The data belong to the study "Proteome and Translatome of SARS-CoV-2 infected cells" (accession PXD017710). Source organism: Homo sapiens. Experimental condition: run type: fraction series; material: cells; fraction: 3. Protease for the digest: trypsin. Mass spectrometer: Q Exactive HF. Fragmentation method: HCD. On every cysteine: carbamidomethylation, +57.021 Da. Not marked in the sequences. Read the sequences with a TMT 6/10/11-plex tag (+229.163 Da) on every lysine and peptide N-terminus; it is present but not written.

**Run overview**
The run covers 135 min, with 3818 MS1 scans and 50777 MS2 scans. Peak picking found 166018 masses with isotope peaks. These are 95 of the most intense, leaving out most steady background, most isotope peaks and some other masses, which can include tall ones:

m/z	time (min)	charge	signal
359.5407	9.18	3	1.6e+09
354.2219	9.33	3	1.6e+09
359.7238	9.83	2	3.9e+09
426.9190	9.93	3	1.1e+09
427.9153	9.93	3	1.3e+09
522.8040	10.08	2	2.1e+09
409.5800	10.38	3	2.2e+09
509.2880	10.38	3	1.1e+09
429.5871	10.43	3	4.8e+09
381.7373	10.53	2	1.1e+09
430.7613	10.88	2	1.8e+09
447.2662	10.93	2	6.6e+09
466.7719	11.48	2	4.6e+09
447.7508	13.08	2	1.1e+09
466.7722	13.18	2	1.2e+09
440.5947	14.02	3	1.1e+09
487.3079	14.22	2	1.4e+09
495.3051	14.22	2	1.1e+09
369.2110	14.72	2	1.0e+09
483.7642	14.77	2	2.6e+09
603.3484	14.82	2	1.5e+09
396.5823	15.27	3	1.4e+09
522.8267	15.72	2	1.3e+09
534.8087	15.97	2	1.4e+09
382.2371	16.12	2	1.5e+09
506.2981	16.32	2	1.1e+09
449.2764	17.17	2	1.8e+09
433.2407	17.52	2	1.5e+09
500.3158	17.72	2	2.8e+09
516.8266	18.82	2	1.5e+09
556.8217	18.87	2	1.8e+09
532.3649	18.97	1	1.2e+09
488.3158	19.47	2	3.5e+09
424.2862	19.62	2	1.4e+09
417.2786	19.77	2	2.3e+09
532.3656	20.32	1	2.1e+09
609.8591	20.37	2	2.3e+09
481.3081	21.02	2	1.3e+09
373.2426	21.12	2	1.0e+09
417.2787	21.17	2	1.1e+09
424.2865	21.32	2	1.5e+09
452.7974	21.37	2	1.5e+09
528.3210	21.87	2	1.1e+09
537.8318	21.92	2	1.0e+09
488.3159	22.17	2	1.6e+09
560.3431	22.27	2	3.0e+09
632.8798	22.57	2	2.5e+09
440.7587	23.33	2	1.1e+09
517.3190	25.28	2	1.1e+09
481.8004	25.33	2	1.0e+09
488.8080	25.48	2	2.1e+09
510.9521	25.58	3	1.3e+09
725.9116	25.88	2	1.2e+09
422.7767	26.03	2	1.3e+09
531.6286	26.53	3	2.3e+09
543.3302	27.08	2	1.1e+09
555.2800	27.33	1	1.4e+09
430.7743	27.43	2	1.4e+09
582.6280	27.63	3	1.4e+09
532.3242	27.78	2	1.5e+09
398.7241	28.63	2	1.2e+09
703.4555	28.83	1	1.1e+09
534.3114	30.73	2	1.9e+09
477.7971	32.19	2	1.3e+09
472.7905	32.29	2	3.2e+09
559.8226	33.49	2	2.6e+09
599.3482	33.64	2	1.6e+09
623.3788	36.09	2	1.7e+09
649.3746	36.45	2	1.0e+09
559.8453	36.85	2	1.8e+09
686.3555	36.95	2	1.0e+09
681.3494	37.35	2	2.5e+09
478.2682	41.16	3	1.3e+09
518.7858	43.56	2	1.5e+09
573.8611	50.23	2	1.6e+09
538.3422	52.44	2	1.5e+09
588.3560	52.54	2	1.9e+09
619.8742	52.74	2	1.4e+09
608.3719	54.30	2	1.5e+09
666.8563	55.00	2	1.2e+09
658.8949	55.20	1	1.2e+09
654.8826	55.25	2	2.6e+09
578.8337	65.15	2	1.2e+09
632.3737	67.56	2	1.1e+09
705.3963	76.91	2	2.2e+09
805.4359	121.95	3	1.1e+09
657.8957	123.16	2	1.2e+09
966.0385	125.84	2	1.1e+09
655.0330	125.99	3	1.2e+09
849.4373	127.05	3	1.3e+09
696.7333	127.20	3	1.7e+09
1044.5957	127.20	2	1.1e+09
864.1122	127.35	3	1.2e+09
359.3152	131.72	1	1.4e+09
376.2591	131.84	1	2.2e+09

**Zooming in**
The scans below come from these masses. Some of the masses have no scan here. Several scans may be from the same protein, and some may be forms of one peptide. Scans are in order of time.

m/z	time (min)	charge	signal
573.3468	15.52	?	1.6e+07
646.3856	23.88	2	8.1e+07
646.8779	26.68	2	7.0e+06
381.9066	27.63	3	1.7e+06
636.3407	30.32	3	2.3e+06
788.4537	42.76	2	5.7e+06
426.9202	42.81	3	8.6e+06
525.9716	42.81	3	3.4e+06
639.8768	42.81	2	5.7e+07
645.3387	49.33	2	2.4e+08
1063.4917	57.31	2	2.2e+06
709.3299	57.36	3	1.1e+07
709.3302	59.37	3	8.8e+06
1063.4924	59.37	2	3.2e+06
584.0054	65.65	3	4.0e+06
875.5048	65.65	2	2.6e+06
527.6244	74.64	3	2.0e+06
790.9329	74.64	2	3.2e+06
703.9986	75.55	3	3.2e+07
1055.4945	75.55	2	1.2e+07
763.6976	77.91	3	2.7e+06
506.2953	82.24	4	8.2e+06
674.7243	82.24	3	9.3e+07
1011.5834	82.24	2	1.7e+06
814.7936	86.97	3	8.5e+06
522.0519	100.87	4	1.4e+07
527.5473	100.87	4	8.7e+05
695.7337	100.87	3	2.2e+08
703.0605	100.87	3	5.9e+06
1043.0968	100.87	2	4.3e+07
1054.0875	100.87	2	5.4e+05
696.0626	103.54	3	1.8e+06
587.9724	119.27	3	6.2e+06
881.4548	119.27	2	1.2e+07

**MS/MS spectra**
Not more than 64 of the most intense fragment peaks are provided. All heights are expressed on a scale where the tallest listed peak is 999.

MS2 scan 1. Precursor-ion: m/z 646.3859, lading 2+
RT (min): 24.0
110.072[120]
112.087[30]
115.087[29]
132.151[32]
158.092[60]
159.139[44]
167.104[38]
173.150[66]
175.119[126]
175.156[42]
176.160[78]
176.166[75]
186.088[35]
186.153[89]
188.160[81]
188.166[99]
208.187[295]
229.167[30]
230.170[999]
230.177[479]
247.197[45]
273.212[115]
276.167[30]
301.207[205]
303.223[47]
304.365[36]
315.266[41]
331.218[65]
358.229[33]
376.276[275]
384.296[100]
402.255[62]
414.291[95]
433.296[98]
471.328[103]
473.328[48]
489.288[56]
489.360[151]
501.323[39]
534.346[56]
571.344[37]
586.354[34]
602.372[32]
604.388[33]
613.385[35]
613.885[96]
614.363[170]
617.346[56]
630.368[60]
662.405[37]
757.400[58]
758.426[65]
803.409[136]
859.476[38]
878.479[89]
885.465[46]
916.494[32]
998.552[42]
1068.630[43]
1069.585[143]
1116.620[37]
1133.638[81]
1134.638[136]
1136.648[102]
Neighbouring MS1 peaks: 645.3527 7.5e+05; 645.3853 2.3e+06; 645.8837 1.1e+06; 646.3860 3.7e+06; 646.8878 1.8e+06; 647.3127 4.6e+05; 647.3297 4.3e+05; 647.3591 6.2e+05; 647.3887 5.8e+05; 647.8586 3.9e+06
Top hit: AISEQTGK (confidence 0.99)
From: ATP-citrate synthase (ACLY, P53396)
Ion assignments: 230.170 [cleaved tag], 273.212 [a1], 301.207 [b1], 376.276 [y1], 414.291 [b2], 433.296 [y2], 473.328 [a3], 501.323 [b3], 534.346 [y3], 602.372 [a4], 630.368 [b4], 662.405 [y4], 758.426 [b5], 859.476 [b6], 878.479 [y6], 916.494 [b7]

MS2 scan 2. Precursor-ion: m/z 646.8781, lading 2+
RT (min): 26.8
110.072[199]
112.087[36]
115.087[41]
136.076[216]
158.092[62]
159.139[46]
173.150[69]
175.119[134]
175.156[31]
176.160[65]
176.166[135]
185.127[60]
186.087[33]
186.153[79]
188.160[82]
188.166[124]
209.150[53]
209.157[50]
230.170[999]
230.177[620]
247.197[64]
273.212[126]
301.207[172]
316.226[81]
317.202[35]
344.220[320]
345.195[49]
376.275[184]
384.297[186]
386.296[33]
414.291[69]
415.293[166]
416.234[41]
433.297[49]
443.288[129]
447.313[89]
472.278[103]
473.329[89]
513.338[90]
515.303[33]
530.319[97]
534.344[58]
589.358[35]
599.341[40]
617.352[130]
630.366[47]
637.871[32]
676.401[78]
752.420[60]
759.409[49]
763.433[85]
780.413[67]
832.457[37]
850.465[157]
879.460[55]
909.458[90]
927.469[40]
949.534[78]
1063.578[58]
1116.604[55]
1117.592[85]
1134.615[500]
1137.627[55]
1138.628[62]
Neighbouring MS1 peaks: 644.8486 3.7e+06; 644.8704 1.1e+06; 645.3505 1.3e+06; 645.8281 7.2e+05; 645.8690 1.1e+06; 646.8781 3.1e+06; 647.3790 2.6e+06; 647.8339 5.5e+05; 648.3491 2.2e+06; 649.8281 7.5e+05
Against scan 1, this peptide measures about 0.98 Da heavier. Shared peaks include scan 1's b1, b2, b4, y1, y2 and y3. Shifted by that mass: that scan's b5 to 759.409, y6 to 879.460.
Top hit: AISEQ(+0.98)TGK (confidence 0.85); else something unlisted (confidence 0.15)
From: ATP-citrate synthase (ACLY, P53396)
Ion assignments: 230.170 [cleaved tag], 273.212 [a1], 301.207 [b1], 376.275 [y1], 386.296 [a2], 414.291 [b2], 433.297 [y2], 473.329 [a3], 534.344 [y3], 630.366 [b4], 637.871 [precursor-H2O^2], 759.409 [b5], 879.460 [y6]

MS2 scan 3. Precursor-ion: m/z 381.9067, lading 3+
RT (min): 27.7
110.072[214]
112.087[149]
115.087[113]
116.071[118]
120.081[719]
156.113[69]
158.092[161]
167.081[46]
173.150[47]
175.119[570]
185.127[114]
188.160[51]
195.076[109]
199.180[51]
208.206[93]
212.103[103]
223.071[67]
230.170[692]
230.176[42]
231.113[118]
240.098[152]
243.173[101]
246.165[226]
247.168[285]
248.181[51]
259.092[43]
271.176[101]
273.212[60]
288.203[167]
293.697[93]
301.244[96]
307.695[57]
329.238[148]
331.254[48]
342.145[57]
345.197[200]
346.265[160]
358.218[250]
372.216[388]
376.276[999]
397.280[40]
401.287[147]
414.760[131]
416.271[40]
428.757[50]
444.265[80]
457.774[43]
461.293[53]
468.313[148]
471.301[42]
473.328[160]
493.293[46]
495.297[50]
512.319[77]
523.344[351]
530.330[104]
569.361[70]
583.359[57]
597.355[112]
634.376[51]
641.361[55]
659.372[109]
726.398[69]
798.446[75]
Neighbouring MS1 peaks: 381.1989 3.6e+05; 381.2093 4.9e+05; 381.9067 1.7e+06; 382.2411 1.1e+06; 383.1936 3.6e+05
Top hit: VREELLR (confidence 0.99)
From: Na(+)/H(+) exchange regulatory cofactor NHE-RF1 (NHERF1, O14745) (or a close relative)
Ion assignments: 112.087 [immonium R-NH3], 158.092 [y1-NH3], 175.119 [y1], 230.170 [cleaved tag], 243.173 [b2^2], 271.176 [y2-NH3], 288.203 [y2], 301.244 [a1], 307.695 [b3^2], 329.238 [b1], 372.216 [b4^2], 401.287 [y3], 428.757 [b5^2], 468.313 [b2-NH3], 512.319 [y4-H2O], 530.330 [y4], 597.355 [b3-NH3], 641.361 [y5-H2O], 659.372 [y5], 726.398 [b4-NH3], 798.446 [y6-NH3]

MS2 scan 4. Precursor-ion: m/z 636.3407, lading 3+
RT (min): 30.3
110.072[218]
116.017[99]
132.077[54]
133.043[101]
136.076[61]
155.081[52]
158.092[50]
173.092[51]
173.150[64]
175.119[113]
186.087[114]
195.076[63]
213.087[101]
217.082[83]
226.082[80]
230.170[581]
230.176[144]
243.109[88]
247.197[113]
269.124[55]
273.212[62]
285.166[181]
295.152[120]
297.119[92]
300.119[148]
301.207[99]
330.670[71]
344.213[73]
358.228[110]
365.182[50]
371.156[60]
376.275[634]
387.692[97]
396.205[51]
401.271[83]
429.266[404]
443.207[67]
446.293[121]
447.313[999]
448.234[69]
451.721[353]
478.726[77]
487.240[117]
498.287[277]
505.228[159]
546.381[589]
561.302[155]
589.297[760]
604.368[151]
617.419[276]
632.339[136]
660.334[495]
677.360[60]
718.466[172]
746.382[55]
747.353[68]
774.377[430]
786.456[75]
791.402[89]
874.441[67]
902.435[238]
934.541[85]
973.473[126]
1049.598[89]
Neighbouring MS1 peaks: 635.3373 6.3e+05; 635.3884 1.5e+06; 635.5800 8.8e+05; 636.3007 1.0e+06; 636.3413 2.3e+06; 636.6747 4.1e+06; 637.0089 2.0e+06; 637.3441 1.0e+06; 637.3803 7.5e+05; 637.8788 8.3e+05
Top hit: AGACANQASETAVAK (confidence 0.99)
From: ATP-citrate synthase (ACLY, P53396)
Ion assignments: 133.043 [immonium C(cam)], 155.081 [internal TA-H2O], 158.092 [internal AN-CO], 173.092 [internal TA], 186.087 [internal AN], 217.082 [internal SE], 230.170 [cleaved tag], 243.109 [internal NQ], 273.212 [a1], 301.207 [b1], 358.228 [b2], 376.275 [y1], 401.271 [a3], 429.266 [b3], 447.313 [y2], 546.381 [y3], 561.302 [a4], 589.297 [b4], 617.419 [y4], 632.339 [a5], 660.334 [b5], 718.466 [y5], 746.382 [a6], 774.377 [b6], 874.441 [a7], 902.435 [b7], 934.541 [y7], 973.473 [b8]

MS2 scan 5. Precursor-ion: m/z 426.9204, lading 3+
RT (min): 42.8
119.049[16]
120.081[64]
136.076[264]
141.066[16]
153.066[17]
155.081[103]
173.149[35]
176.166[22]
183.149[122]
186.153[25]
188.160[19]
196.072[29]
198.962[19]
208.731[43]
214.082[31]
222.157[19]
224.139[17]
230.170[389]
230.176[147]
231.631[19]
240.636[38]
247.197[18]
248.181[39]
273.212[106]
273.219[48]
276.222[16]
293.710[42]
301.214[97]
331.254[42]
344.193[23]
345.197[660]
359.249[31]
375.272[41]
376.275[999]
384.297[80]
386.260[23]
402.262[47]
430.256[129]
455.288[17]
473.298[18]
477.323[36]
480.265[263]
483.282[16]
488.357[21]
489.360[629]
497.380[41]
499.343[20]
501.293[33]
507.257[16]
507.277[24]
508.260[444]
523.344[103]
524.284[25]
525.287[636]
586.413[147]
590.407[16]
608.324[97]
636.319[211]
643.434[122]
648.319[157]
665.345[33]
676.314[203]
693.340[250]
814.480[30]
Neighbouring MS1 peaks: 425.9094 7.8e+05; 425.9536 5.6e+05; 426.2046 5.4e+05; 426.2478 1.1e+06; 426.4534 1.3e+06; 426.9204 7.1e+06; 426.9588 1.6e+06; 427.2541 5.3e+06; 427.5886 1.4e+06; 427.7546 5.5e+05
Top hit: DYQGPLK (confidence 0.99)
From: ATP-citrate synthase (ACLY, P53396)
Ion assignments: 136.076 [immonium Y], 155.081 [internal GP], 230.170 [cleaved tag], 293.710 [y3^2], 345.197 [b1], 359.249 [y1-NH3], 376.275 [y1], 480.265 [a2], 489.360 [y2], 508.260 [b2], 586.413 [y3], 608.324 [a3], 636.319 [b3], 643.434 [y4], 665.345 [a4], 676.314 [b4-NH3], 693.340 [b4]

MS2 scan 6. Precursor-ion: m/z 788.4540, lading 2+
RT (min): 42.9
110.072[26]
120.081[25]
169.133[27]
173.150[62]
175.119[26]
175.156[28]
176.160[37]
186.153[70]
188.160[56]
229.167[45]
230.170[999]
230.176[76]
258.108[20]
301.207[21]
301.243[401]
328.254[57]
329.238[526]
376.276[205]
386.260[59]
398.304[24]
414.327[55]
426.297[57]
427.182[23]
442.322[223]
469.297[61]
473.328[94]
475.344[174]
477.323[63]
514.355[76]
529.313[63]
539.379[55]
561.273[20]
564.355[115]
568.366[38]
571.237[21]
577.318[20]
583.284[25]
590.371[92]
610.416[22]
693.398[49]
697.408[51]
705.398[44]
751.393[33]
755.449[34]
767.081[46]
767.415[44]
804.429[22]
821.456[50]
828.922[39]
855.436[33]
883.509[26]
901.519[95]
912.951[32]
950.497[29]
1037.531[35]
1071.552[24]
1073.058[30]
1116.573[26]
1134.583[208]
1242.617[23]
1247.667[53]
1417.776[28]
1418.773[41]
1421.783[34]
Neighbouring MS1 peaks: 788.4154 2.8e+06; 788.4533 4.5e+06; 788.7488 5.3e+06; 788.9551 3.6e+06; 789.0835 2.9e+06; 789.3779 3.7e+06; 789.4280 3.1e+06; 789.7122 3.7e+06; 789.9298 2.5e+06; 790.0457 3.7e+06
Top hit: VLPSEQESTK (confidence 0.99)
From: Remodeling and spacing factor 1 (RSF1, Q96T23)
Ion assignments: 230.170 [cleaved tag], 258.108 [internal EQ], 301.243 [a1], 329.238 [b1], 376.276 [y1], 414.327 [a2], 442.322 [b2], 477.323 [y2], 539.379 [b3], 564.355 [y3], 571.237 [internal PSEQE], 693.398 [y4], 755.449 [b5], 804.429 [y5-NH3], 821.456 [y5], 883.509 [b6], 950.497 [y6], 1037.531 [y7], 1116.573 [y8-H2O], 1134.583 [y8], 1247.667 [y9]

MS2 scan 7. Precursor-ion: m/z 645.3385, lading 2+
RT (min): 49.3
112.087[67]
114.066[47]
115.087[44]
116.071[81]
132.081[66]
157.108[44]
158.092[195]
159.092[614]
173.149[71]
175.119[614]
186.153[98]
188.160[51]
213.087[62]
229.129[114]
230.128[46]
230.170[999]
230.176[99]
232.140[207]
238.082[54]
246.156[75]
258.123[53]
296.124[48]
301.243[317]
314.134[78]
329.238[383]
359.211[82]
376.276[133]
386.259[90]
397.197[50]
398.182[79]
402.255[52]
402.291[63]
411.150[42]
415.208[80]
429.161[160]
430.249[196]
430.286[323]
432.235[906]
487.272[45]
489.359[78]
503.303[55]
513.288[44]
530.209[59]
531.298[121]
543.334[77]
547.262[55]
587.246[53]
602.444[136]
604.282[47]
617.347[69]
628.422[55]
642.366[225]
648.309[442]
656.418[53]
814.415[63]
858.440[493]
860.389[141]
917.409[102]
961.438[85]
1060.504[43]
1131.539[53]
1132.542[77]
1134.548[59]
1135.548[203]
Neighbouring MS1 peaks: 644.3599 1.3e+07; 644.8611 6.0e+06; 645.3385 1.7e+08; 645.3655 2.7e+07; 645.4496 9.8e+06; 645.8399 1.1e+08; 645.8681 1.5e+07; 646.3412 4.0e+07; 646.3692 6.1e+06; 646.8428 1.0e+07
Top hit: VTPDTDWAR (confidence 0.99)
From: ATP-citrate synthase (ACLY, P53396)
Ion assignments: 112.087 [immonium R-NH3], 157.108 [y1-H2O], 158.092 [y1-NH3], 159.092 [immonium W], 175.119 [y1], 213.087 [internal PD], 229.129 [y2-NH3], 230.128 [internal WA-CO], 230.170 [cleaved tag], 246.156 [y2], 258.123 [internal WA], 296.124 [internal TPD-H2O], 301.243 [a1], 314.134 [internal TPD], 329.238 [b1], 402.291 [a2], 415.208 [y3-NH3], 429.161 [internal PDTD], 430.286 [b2], 432.235 [y3], 547.262 [y4], 642.366 [b4], 648.309 [y5], 858.440 [b6], 860.389 [y7], 961.438 [y8]

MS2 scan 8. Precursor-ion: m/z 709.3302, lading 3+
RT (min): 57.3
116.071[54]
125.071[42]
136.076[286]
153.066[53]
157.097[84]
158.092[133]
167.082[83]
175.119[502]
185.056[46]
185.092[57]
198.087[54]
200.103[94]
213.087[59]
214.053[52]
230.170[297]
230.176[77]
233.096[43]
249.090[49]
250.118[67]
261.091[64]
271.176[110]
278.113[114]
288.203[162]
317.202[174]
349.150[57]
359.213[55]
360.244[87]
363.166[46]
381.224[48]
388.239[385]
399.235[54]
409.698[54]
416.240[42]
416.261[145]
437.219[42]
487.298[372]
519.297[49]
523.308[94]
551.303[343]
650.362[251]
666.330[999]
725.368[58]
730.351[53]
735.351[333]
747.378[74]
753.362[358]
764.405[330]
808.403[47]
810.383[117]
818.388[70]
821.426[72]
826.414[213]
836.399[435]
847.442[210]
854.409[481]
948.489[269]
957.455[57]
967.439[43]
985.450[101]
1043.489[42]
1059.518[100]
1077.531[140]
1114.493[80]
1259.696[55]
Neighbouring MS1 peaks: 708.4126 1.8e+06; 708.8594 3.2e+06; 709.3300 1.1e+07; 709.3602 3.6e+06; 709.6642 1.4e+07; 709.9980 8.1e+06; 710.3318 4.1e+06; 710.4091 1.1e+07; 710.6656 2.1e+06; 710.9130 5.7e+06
Top hit: SAYDSTMETM(+15.99)NYAQIR (confidence 0.99)
From: ATP-citrate synthase (ACLY, P53396)
Ion assignments: 136.076 [immonium Y], 158.092 [y1-NH3], 175.119 [y1], 200.103 [internal AQ], 230.170 [cleaved tag], 233.096 [internal TM], 249.090 [internal TM(+15.99)], 250.118 [internal NY-CO], 261.091 [internal ME], 271.176 [y2-NH3], 278.113 [internal NY], 288.203 [y2], 317.202 [b1], 349.150 [internal NYA], 360.244 [a2], 363.166 [internal YAQ], 388.239 [b2], 399.235 [y3-NH3], 416.261 [y3], 487.298 [y4], 523.308 [a3], 551.303 [b3], 650.362 [y5], 666.330 [b4], 725.368 [a5], 735.351 [b5-H2O], 747.378 [y6-NH3], 753.362 [b5], 764.405 [y6], 826.414 [a6], 836.399 [b6-H2O], 847.442 [y7-CH4SO], 854.409 [b6], 948.489 [y8-CH4SO], 957.455 [a7], 967.439 [b7-H2O], 985.450 [b7], 1077.531 [y9-CH4SO], 1114.493 [b8]

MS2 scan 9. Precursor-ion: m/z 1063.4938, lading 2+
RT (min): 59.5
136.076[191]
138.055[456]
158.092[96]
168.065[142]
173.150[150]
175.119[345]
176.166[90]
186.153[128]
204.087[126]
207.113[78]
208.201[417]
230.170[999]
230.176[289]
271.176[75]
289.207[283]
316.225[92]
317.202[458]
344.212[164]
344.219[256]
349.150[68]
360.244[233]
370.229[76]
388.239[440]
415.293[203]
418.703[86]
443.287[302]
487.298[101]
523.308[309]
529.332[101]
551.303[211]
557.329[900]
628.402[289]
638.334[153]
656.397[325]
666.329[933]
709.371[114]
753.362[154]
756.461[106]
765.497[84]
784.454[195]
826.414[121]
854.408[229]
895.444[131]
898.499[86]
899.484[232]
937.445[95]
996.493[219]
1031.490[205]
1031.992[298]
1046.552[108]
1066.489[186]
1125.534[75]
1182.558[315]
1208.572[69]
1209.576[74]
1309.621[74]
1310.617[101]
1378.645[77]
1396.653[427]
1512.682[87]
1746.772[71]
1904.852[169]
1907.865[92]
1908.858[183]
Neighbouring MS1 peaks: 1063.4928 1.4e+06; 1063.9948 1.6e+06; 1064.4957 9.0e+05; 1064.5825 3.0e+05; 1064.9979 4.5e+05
The same neutral mass as scan 8, at another charge, but 2 min later. A modification may sit on another residue here, which would move the fragments between the two sites. The peaks in common include scan 8's b1, b2, b3, b4, b5, b6, y1 and y4.
Top hit: SAYDSTM(+15.99)ETMNYAQIR (confidence 0.99)
From: ATP-citrate synthase (ACLY, P53396)
Ion assignments: 136.076 [immonium Y], 158.092 [y1-NH3], 175.119 [y1], 230.170 [cleaved tag], 271.176 [y2-NH3], 289.207 [a1], 317.202 [b1], 349.150 [internal NYA], 360.244 [a2], 370.229 [b2-H2O], 388.239 [b2], 487.298 [y4], 523.308 [a3], 551.303 [b3], 638.334 [a4], 666.329 [b4], 753.362 [b5], 826.414 [a6], 854.408 [b6], 895.444 [y7], 937.445 [b7-CH4SO], 996.493 [y8], 1031.490 [precursor-CH4SO^2], 1031.992 [precursor-CH4SO^2 isotope], 1066.489 [b8-CH4SO], 1125.534 [y9], 1208.572 [y10-CH4SO], 1209.576 [y10-CH4SO isotope], 1309.621 [y11-CH4SO], 1310.617 [y11-CH4SO isotope], 1396.653 [y12-CH4SO]

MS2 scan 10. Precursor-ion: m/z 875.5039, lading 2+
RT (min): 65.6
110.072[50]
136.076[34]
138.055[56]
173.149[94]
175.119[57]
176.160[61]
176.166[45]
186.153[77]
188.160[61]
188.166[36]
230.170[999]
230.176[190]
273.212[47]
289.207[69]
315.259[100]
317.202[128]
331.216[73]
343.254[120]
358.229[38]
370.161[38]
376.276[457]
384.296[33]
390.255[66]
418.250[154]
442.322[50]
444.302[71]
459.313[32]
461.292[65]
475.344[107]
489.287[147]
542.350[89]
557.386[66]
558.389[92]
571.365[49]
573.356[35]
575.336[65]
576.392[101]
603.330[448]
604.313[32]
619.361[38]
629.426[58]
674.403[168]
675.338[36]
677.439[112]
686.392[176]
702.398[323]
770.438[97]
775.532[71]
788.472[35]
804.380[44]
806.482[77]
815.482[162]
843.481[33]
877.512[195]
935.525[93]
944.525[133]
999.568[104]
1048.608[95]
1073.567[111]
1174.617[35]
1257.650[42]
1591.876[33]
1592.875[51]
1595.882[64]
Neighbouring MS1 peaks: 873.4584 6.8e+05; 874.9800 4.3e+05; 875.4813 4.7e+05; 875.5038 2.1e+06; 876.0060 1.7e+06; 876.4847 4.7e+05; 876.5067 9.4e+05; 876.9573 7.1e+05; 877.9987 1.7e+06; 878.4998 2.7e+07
Top hit: STANVLEETTVK (confidence 0.99)
From: Remodeling and spacing factor 1 (RSF1, Q96T23)
Ion assignments: 230.170 [cleaved tag], 289.207 [a1], 317.202 [b1], 376.276 [y1], 390.255 [a2], 418.250 [b2], 461.292 [a3], 475.344 [y2], 489.287 [b3], 575.336 [a4], 576.392 [y3], 603.330 [b4], 674.403 [a5], 677.439 [y4], 702.398 [b5], 788.472 [y5-H2O], 806.482 [y5], 815.482 [b6], 935.525 [y6], 944.525 [b7], 1048.608 [y7], 1073.567 [b8], 1174.617 [b9], 1257.650 [b10-H2O]

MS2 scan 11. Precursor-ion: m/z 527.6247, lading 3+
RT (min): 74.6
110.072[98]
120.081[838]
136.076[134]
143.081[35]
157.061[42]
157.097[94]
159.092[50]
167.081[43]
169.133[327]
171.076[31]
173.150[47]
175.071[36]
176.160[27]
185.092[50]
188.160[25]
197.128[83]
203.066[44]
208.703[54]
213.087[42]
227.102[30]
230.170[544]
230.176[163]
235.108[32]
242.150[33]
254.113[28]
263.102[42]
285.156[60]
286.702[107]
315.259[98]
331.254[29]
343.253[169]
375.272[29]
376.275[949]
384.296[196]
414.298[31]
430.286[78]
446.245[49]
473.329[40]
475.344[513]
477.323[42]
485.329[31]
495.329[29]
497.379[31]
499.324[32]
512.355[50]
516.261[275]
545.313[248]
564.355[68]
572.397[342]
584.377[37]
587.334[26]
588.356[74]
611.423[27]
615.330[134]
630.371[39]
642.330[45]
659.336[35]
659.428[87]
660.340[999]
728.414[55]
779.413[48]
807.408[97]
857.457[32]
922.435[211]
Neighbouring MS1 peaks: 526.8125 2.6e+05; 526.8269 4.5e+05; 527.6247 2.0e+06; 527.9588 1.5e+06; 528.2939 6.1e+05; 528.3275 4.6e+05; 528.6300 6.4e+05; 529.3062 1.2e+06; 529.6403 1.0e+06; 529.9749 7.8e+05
Top hit: LSDDFDSPVK (confidence 0.99)
From: Remodeling and spacing factor 1 (RSF1, Q96T23)
Ion assignments: 120.081 [immonium F], 157.097 [internal SP-CO], 167.081 [internal SP-H2O], 169.133 [internal PV-CO], 175.071 [internal SD-CO], 185.092 [internal SP], 197.128 [internal PV], 203.066 [internal SD], 230.170 [cleaved tag], 235.108 [internal DF-CO], 263.102 [internal DF], 286.702 [y3^2], 315.259 [a1], 343.253 [b1], 376.275 [y1], 430.286 [b2], 475.344 [y2], 545.313 [b3], 572.397 [y3], 642.330 [b4-H2O], 659.428 [y4], 660.340 [b4], 779.413 [a5], 807.408 [b5], 922.435 [b6]

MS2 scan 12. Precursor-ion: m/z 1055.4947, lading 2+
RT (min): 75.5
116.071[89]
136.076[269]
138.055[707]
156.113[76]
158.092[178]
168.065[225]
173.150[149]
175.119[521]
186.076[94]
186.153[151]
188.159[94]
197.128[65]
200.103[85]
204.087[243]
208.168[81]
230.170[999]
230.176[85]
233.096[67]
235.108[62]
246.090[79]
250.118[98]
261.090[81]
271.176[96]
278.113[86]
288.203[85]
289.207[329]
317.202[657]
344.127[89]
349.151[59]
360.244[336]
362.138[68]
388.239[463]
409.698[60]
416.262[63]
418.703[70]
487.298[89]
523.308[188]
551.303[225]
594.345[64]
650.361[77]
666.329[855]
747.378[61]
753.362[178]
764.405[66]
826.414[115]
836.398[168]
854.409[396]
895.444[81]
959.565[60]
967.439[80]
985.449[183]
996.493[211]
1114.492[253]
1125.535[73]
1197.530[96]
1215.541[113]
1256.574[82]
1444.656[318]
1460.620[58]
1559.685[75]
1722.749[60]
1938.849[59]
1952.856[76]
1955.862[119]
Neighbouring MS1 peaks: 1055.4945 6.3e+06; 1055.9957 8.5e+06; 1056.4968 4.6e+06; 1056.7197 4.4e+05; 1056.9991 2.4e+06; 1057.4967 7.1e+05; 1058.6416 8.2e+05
Relative to scan 8, this peptide measures about 15.99 Da lighter. Shared peaks include that scan's b7, b8, y1, y2, y3, y4, y5 and y6.
Top hit: SAYDSTMETMNYAQIR (confidence 0.99)
From: ATP-citrate synthase (ACLY, P53396)
Ion assignments: 136.076 [immonium Y], 158.092 [y1-NH3], 175.119 [y1], 200.103 [internal AQ], 230.170 [cleaved tag], 233.096 [internal TM], 235.108 [internal AY], 246.090 [internal MN], 250.118 [internal NY-CO], 261.090 [internal ME], 271.176 [y2-NH3], 278.113 [internal NY], 288.203 [y2], 289.207 [a1], 317.202 [b1], 344.127 [internal TME-H2O], 349.151 [internal NYA], 360.244 [a2], 362.138 [internal TME], 388.239 [b2], 416.262 [y3], 487.298 [y4], 523.308 [a3], 551.303 [b3], 650.361 [y5], 666.329 [b4], 747.378 [y6-NH3], 753.362 [b5], 764.405 [y6], 826.414 [a6], 836.398 [b6-H2O], 854.409 [b6], 895.444 [y7], 967.439 [b7-H2O], 985.449 [b7], 996.493 [y8], 1114.492 [b8], 1125.535 [y9], 1197.530 [b9-H2O], 1215.541 [b9], 1256.574 [y10], 1444.656 [y12], 1460.620 [b11], 1559.685 [y13], 1722.749 [y14]

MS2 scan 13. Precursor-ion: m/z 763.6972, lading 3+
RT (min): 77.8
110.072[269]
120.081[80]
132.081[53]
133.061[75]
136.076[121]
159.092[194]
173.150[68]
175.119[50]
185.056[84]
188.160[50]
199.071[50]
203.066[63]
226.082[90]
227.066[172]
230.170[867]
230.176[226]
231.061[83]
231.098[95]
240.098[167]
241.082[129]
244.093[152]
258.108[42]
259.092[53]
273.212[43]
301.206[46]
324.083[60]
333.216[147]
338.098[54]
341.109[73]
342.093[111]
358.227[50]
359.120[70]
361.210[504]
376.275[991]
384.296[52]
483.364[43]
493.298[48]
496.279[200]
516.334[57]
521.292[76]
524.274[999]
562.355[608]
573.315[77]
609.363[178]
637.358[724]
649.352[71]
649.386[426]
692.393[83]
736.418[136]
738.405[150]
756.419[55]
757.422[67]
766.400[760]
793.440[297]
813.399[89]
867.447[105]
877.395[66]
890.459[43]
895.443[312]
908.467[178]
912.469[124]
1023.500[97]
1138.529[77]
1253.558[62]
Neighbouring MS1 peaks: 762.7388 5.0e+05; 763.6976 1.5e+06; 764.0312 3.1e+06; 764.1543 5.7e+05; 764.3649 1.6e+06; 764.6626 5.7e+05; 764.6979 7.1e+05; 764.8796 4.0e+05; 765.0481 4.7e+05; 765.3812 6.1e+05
Top hit: MYIEEQDDQDGSSWK (confidence 0.99)
From: Remodeling and spacing factor 1 (RSF1, Q96T23)
Ion assignments: 136.076 [immonium Y], 159.092 [immonium W], 203.066 [internal DD-CO], 230.170 [cleaved tag], 231.061 [internal DD], 231.098 [internal EE-CO], 240.098 [internal EQ-H2O], 241.082 [internal EE-H2O], 244.093 [internal QD], 258.108 [internal EQ], 259.092 [internal EE], 333.216 [a1], 359.120 [internal QDD], 361.210 [b1], 376.275 [y1], 496.279 [a2], 524.274 [b2], 562.355 [y2], 609.363 [a3], 637.358 [b3], 649.386 [y3], 736.418 [y4], 738.405 [a4], 766.400 [b4], 793.440 [y5], 867.447 [a5], 890.459 [y6-H2O], 895.443 [b5], 908.467 [y6], 1023.500 [b6], 1138.529 [b7], 1253.558 [b8]

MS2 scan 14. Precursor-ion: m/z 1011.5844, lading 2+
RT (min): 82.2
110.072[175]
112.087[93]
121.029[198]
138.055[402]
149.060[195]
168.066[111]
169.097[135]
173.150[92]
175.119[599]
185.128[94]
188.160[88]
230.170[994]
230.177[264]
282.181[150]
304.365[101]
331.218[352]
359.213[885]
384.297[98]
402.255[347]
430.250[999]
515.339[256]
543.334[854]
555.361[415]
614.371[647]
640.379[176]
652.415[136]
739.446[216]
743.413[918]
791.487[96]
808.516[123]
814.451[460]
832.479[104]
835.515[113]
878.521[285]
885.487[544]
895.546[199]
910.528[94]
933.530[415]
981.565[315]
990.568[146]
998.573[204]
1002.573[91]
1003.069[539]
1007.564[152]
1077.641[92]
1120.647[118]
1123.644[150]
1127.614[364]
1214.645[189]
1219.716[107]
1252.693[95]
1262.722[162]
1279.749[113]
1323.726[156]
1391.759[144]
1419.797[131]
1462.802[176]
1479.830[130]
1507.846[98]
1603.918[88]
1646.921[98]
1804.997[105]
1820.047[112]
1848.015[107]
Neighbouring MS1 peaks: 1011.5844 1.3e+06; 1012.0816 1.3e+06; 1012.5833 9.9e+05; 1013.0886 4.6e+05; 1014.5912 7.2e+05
Top hit: EALAEAALESPRPALVR (confidence 0.99)
From: Na(+)/H(+) exchange regulatory cofactor NHE-RF1 (NHERF1, O14745)
Ion assignments: 112.087 [immonium R-NH3], 169.097 [internal PA], 175.119 [y1], 185.128 [internal AL], 230.170 [cleaved tag], 282.181 [internal PAL], 331.218 [a1], 359.213 [b1], 402.255 [a2], 430.250 [b2], 515.339 [a3], 543.334 [b3], 555.361 [y5], 614.371 [b4], 640.379 [y12^2], 743.413 [b5], 791.487 [y7-NH3], 808.516 [y7], 814.451 [b6], 832.479 [y16^2], 878.521 [y8-NH3], 885.487 [b7], 895.546 [y8], 998.573 [b8], 1002.573 [precursor-H2O^2], 1003.069 [precursor-NH3^2], 1007.564 [y9-NH3], 1120.647 [y10-NH3], 1127.614 [b9], 1214.645 [b10], 1262.722 [y12-NH3], 1279.749 [y12], 1391.759 [y13-NH3], 1462.802 [y14-NH3], 1479.830 [y14], 1646.921 [y16-NH3]

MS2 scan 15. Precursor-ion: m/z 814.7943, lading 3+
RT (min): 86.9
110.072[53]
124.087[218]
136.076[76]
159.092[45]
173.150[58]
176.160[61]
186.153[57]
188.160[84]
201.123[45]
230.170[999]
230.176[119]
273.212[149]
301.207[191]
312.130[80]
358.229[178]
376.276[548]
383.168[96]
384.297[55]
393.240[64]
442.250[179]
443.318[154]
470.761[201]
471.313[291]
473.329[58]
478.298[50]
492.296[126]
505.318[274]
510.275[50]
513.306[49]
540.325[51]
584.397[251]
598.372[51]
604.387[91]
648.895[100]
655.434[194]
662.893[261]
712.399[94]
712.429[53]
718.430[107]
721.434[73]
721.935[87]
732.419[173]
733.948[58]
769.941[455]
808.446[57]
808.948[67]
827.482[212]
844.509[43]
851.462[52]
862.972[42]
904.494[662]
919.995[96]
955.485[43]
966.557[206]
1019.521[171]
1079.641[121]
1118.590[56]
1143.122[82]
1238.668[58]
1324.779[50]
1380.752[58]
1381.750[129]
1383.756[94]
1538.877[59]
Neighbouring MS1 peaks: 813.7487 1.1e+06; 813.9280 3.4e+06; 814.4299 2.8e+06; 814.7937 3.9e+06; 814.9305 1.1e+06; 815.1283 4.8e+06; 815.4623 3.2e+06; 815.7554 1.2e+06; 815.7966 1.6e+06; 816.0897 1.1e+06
Top hit: AGLLAGDRLVEVN(+0.98)GENVEK (confidence 0.99)
From: Na(+)/H(+) exchange regulatory cofactor NHE-RF1 (NHERF1, O14745)
Ion assignments: 230.170 [cleaved tag], 273.212 [a1], 301.207 [b1], 358.229 [b2], 376.276 [y1], 443.318 [a3], 471.313 [b3], 492.296 [b8^2], 505.318 [y2], 540.325 [b9-NH3^2], 584.397 [b4], 598.372 [b10^2], 604.387 [y3], 655.434 [b5], 662.893 [b11^2], 712.429 [b12^2], 718.430 [y4], 769.941 [b13^2], 808.446 [y12^2], 808.948 [y12^2 isotope], 827.482 [b7], 862.972 [b15^2], 904.494 [y6], 919.995 [b16^2], 966.557 [b8-NH3], 1019.521 [y7], 1079.641 [b9-NH3], 1118.590 [y8], 1324.779 [b11], 1538.877 [b13]

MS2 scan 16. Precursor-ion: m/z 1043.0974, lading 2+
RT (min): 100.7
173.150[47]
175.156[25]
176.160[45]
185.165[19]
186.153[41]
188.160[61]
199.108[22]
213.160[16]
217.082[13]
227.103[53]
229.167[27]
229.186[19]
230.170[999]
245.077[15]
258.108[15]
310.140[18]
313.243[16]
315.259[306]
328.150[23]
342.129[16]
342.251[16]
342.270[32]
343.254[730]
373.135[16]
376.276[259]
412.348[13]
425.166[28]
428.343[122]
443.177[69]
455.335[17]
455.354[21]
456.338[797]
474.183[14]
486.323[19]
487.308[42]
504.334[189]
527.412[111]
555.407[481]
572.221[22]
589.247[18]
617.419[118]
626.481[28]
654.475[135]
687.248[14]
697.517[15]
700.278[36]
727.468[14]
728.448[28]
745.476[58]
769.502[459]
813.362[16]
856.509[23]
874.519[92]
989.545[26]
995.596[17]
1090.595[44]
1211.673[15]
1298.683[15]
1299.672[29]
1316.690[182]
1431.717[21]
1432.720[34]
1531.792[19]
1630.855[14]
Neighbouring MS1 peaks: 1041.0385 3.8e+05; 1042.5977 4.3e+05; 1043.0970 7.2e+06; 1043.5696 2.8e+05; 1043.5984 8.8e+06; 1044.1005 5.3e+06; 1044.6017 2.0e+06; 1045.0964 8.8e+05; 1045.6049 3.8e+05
Top hit: LLVVDPETDEQLQK (confidence 0.99)
From: Na(+)/H(+) exchange regulatory cofactor NHE-RF1 (NHERF1, O14745)
Ion assignments: 185.165 [internal LV-CO], 199.108 [internal PE-CO], 213.160 [internal LV], 217.082 [internal TD], 227.103 [internal PE], 230.170 [cleaved tag], 245.077 [internal DE], 258.108 [internal EQ], 310.140 [internal PET-H2O], 315.259 [a1], 328.150 [internal PET], 342.129 [internal DPE], 343.254 [b1], 373.135 [internal DEQ], 376.276 [y1], 428.343 [a2], 443.177 [internal DPET], 456.338 [b2], 474.183 [internal TDEQ], 486.323 [y2-H2O], 487.308 [y2-NH3], 504.334 [y2], 527.412 [a3], 555.407 [b3], 572.221 [internal PETDE], 617.419 [y3], 626.481 [a4], 654.475 [b4], 700.278 [internal PETDEQ], 727.468 [y4-H2O], 728.448 [y4-NH3], 745.476 [y4], 769.502 [b5], 856.509 [y5-H2O], 874.519 [y5], 989.545 [y6], 995.596 [b7], 1090.595 [y7], 1211.673 [b9], 1298.683 [y9-H2O], 1299.672 [y9-NH3], 1316.690 [y9], 1431.717 [y10], 1432.720 [y10 isotope]

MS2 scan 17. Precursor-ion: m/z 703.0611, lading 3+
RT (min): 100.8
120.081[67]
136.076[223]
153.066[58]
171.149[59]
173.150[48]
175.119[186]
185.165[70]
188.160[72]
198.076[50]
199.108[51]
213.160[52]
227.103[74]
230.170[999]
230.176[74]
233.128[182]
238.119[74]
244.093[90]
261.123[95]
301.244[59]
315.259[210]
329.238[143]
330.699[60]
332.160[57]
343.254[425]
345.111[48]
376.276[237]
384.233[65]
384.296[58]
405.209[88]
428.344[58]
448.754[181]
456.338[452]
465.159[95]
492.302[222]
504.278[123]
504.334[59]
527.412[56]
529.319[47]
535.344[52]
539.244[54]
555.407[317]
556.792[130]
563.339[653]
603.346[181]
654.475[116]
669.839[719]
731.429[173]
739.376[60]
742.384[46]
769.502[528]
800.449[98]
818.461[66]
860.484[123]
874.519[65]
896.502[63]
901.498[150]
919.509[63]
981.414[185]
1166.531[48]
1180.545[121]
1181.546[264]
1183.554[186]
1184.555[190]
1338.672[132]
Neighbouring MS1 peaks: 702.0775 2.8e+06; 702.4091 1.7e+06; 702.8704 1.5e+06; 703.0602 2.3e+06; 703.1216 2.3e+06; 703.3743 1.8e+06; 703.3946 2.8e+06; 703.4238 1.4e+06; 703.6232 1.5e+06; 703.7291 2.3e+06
Compared with scan 16, the neutral mass is about 21.98 Da heavier. Recurring here: scan 16's b1, b2, b3, b4, b5, y1 and y2. Moved by the same mass: that scan's y5 to 896.502, y9 to 1338.672.
Top hit: LLVVDPETDEQLQK with a sodium ion in place of a proton (+21.982 Da); the site is not settled (confidence 0.90)
From: Na(+)/H(+) exchange regulatory cofactor NHE-RF1 (NHERF1, O14745)
Ion assignments: 230.170 [cleaved tag], 315.259 [a1], 343.254 [b1], 376.276 [y1], 428.344 [a2], 448.754 [y5^2], 456.338 [b2], 504.334 [y2], 527.412 [a3], 555.407 [b3], 556.792 [y7^2], 654.475 [b4], 669.839 [y9^2], 769.502 [b5], 896.502 [y5], 1338.672 [y9]

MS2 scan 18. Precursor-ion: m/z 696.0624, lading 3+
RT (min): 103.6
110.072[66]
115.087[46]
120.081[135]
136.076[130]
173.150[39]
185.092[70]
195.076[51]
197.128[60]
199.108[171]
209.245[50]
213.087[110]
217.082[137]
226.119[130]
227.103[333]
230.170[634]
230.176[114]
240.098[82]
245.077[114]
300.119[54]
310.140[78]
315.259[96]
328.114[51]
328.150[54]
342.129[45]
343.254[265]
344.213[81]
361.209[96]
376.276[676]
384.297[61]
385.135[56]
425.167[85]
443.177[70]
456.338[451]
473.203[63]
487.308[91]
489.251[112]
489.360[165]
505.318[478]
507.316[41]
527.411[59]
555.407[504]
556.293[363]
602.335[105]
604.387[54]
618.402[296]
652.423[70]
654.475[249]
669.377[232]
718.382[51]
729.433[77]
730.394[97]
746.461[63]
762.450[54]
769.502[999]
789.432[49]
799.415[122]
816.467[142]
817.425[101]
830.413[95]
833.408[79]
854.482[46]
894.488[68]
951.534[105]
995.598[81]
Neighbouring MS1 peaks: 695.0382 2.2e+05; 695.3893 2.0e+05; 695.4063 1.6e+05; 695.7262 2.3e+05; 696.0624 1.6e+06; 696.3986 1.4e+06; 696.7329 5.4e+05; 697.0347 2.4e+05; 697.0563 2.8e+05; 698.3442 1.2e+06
Compared with scan 16, this peptide measures about 0.99 Da heavier. The peaks in common include that scan's b1, b2, b3, b4, b5, b7 and y1. Shifted by that mass: scan 16's y2 to 505.318, y3 to 618.402, y4 to 746.461.
Top hit: LLVVDPETDEQLQ(+0.98)K (confidence 0.99)
From: Na(+)/H(+) exchange regulatory cofactor NHE-RF1 (NHERF1, O14745)
Ion assignments: 185.092 [internal DP-CO], 199.108 [internal PE-CO], 213.087 [internal DP], 217.082 [internal TD], 227.103 [internal PE], 230.170 [cleaved tag], 245.077 [internal DE], 310.140 [internal PET-H2O], 315.259 [a1], 328.150 [internal PET], 342.129 [internal DPE], 343.254 [b1], 376.276 [y1], 443.177 [internal DPET], 456.338 [b2], 487.308 [y2-H2O], 505.318 [y2], 527.411 [a3], 555.407 [b3], 618.402 [y3], 654.475 [b4], 729.433 [y4-NH3], 746.461 [y4], 769.502 [b5], 995.598 [b7]

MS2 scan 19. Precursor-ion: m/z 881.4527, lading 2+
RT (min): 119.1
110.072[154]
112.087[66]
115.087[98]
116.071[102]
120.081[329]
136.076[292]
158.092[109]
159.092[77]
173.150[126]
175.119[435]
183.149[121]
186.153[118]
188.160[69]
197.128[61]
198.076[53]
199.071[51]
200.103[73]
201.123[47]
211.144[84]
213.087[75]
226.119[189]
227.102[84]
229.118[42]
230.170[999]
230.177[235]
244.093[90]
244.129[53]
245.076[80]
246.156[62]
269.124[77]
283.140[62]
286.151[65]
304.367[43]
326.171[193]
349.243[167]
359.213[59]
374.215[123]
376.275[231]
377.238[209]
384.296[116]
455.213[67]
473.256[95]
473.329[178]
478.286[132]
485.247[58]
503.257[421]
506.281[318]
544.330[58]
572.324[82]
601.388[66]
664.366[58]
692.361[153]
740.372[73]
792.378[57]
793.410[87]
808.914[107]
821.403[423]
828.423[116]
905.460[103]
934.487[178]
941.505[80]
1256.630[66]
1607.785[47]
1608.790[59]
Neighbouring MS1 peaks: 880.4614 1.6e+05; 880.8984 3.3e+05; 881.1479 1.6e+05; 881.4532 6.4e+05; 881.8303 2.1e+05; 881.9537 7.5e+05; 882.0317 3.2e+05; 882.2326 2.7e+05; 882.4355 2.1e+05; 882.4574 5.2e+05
Top hit: FEWELPLDEAQR (confidence 0.99)
From: Extended synaptotagmin-1 (ESYT1, Q9BSJ8)
Ion assignments: 112.087 [immonium R-NH3], 120.081 [immonium F], 158.092 [y1-NH3], 159.092 [immonium W], 175.119 [y1], 230.170 [cleaved tag], 286.151 [y2-NH3], 326.171 [internal PLD], 349.243 [a1], 374.215 [y3], 377.238 [b1], 455.213 [internal PLDE], 478.286 [a2], 485.247 [y4-H2O], 503.257 [y4], 506.281 [b2], 664.366 [a3], 692.361 [b3], 793.410 [a4], 821.403 [b4], 828.423 [y7], 934.487 [b5], 941.505 [y8], 1256.630 [y10]

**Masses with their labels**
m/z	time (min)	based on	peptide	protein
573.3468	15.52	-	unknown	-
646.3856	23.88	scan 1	AISEQTGK	ACLY
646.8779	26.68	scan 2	AISEQ(+0.98)TGK	ACLY
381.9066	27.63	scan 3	VREELLR	NHERF1 (or a close relative)
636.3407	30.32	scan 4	AGACANQASETAVAK	ACLY
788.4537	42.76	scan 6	VLPSEQESTK	RSF1
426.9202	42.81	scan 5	DYQGPLK	ACLY
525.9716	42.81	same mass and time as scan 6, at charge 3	VLPSEQESTK	RSF1
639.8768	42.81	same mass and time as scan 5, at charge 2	DYQGPLK	ACLY
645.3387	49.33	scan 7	VTPDTDWAR	ACLY
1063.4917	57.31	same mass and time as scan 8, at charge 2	SAYDSTMETM(+15.99)NYAQIR	ACLY
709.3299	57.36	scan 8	SAYDSTMETM(+15.99)NYAQIR	ACLY
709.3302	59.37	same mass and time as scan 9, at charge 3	SAYDSTM(+15.99)ETMNYAQIR	ACLY
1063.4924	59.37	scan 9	SAYDSTM(+15.99)ETMNYAQIR	ACLY
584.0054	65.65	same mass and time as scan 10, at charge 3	STANVLEETTVK	RSF1
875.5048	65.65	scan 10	STANVLEETTVK	RSF1
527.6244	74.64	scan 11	LSDDFDSPVK	RSF1
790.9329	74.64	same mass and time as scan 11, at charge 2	LSDDFDSPVK	RSF1
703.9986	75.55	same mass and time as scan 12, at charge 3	SAYDSTMETMNYAQIR	ACLY
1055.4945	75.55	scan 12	SAYDSTMETMNYAQIR	ACLY
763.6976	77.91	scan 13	MYIEEQDDQDGSSWK	RSF1
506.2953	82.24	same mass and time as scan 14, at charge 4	EALAEAALESPRPALVR	NHERF1
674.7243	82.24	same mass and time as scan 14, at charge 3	EALAEAALESPRPALVR	NHERF1
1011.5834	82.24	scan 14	EALAEAALESPRPALVR	NHERF1
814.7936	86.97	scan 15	AGLLAGDRLVEVN(+0.98)GENVEK	NHERF1
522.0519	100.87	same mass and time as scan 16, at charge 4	LLVVDPETDEQLQK	NHERF1
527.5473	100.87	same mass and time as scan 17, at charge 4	LLVVDPETDEQLQK + a sodium ion in place of a proton (+21.982 Da) (site open)	NHERF1
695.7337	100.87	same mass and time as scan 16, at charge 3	LLVVDPETDEQLQK	NHERF1
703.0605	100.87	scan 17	LLVVDPETDEQLQK, carrying a sodium ion in place of a proton (+21.982 Da) at an undetermined site	NHERF1
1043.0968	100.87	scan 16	LLVVDPETDEQLQK	NHERF1
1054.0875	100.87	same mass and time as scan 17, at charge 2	LLVVDPETDEQLQK and a sodium ion in place of a proton (+21.982 Da), position not fixed by the fragments	NHERF1
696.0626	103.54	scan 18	LLVVDPETDEQLQ(+0.98)K	NHERF1
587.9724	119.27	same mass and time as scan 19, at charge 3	FEWELPLDEAQR	ESYT1
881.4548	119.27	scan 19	FEWELPLDEAQR	ESYT1

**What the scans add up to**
- Scans 1, 2, 4, 5, 7, 8, 9 and 12: 5 peptides of ATP-citrate synthase (ACLY, P53396). These scans cover residues 5-12, 34-42, 363-369, 577-592 and 761-775 of its 1101 residues.
- Scans 3, 14, 15, 16, 17 and 18: 4 peptides of Na(+)/H(+) exchange regulatory cofactor NHE-RF1 (NHERF1, O14745). These scans cover residues 51-69, 88-101, 106-112 and 271-287 of its 358 residues. 1 of the peptides could also come from a close relative.
- Scans 6, 10, 11 and 13: 4 peptides of Remodeling and spacing factor 1 (RSF1, Q96T23). These scans cover residues 175-189, 266-277, 391-400 and 1329-1338 of its 1441 residues.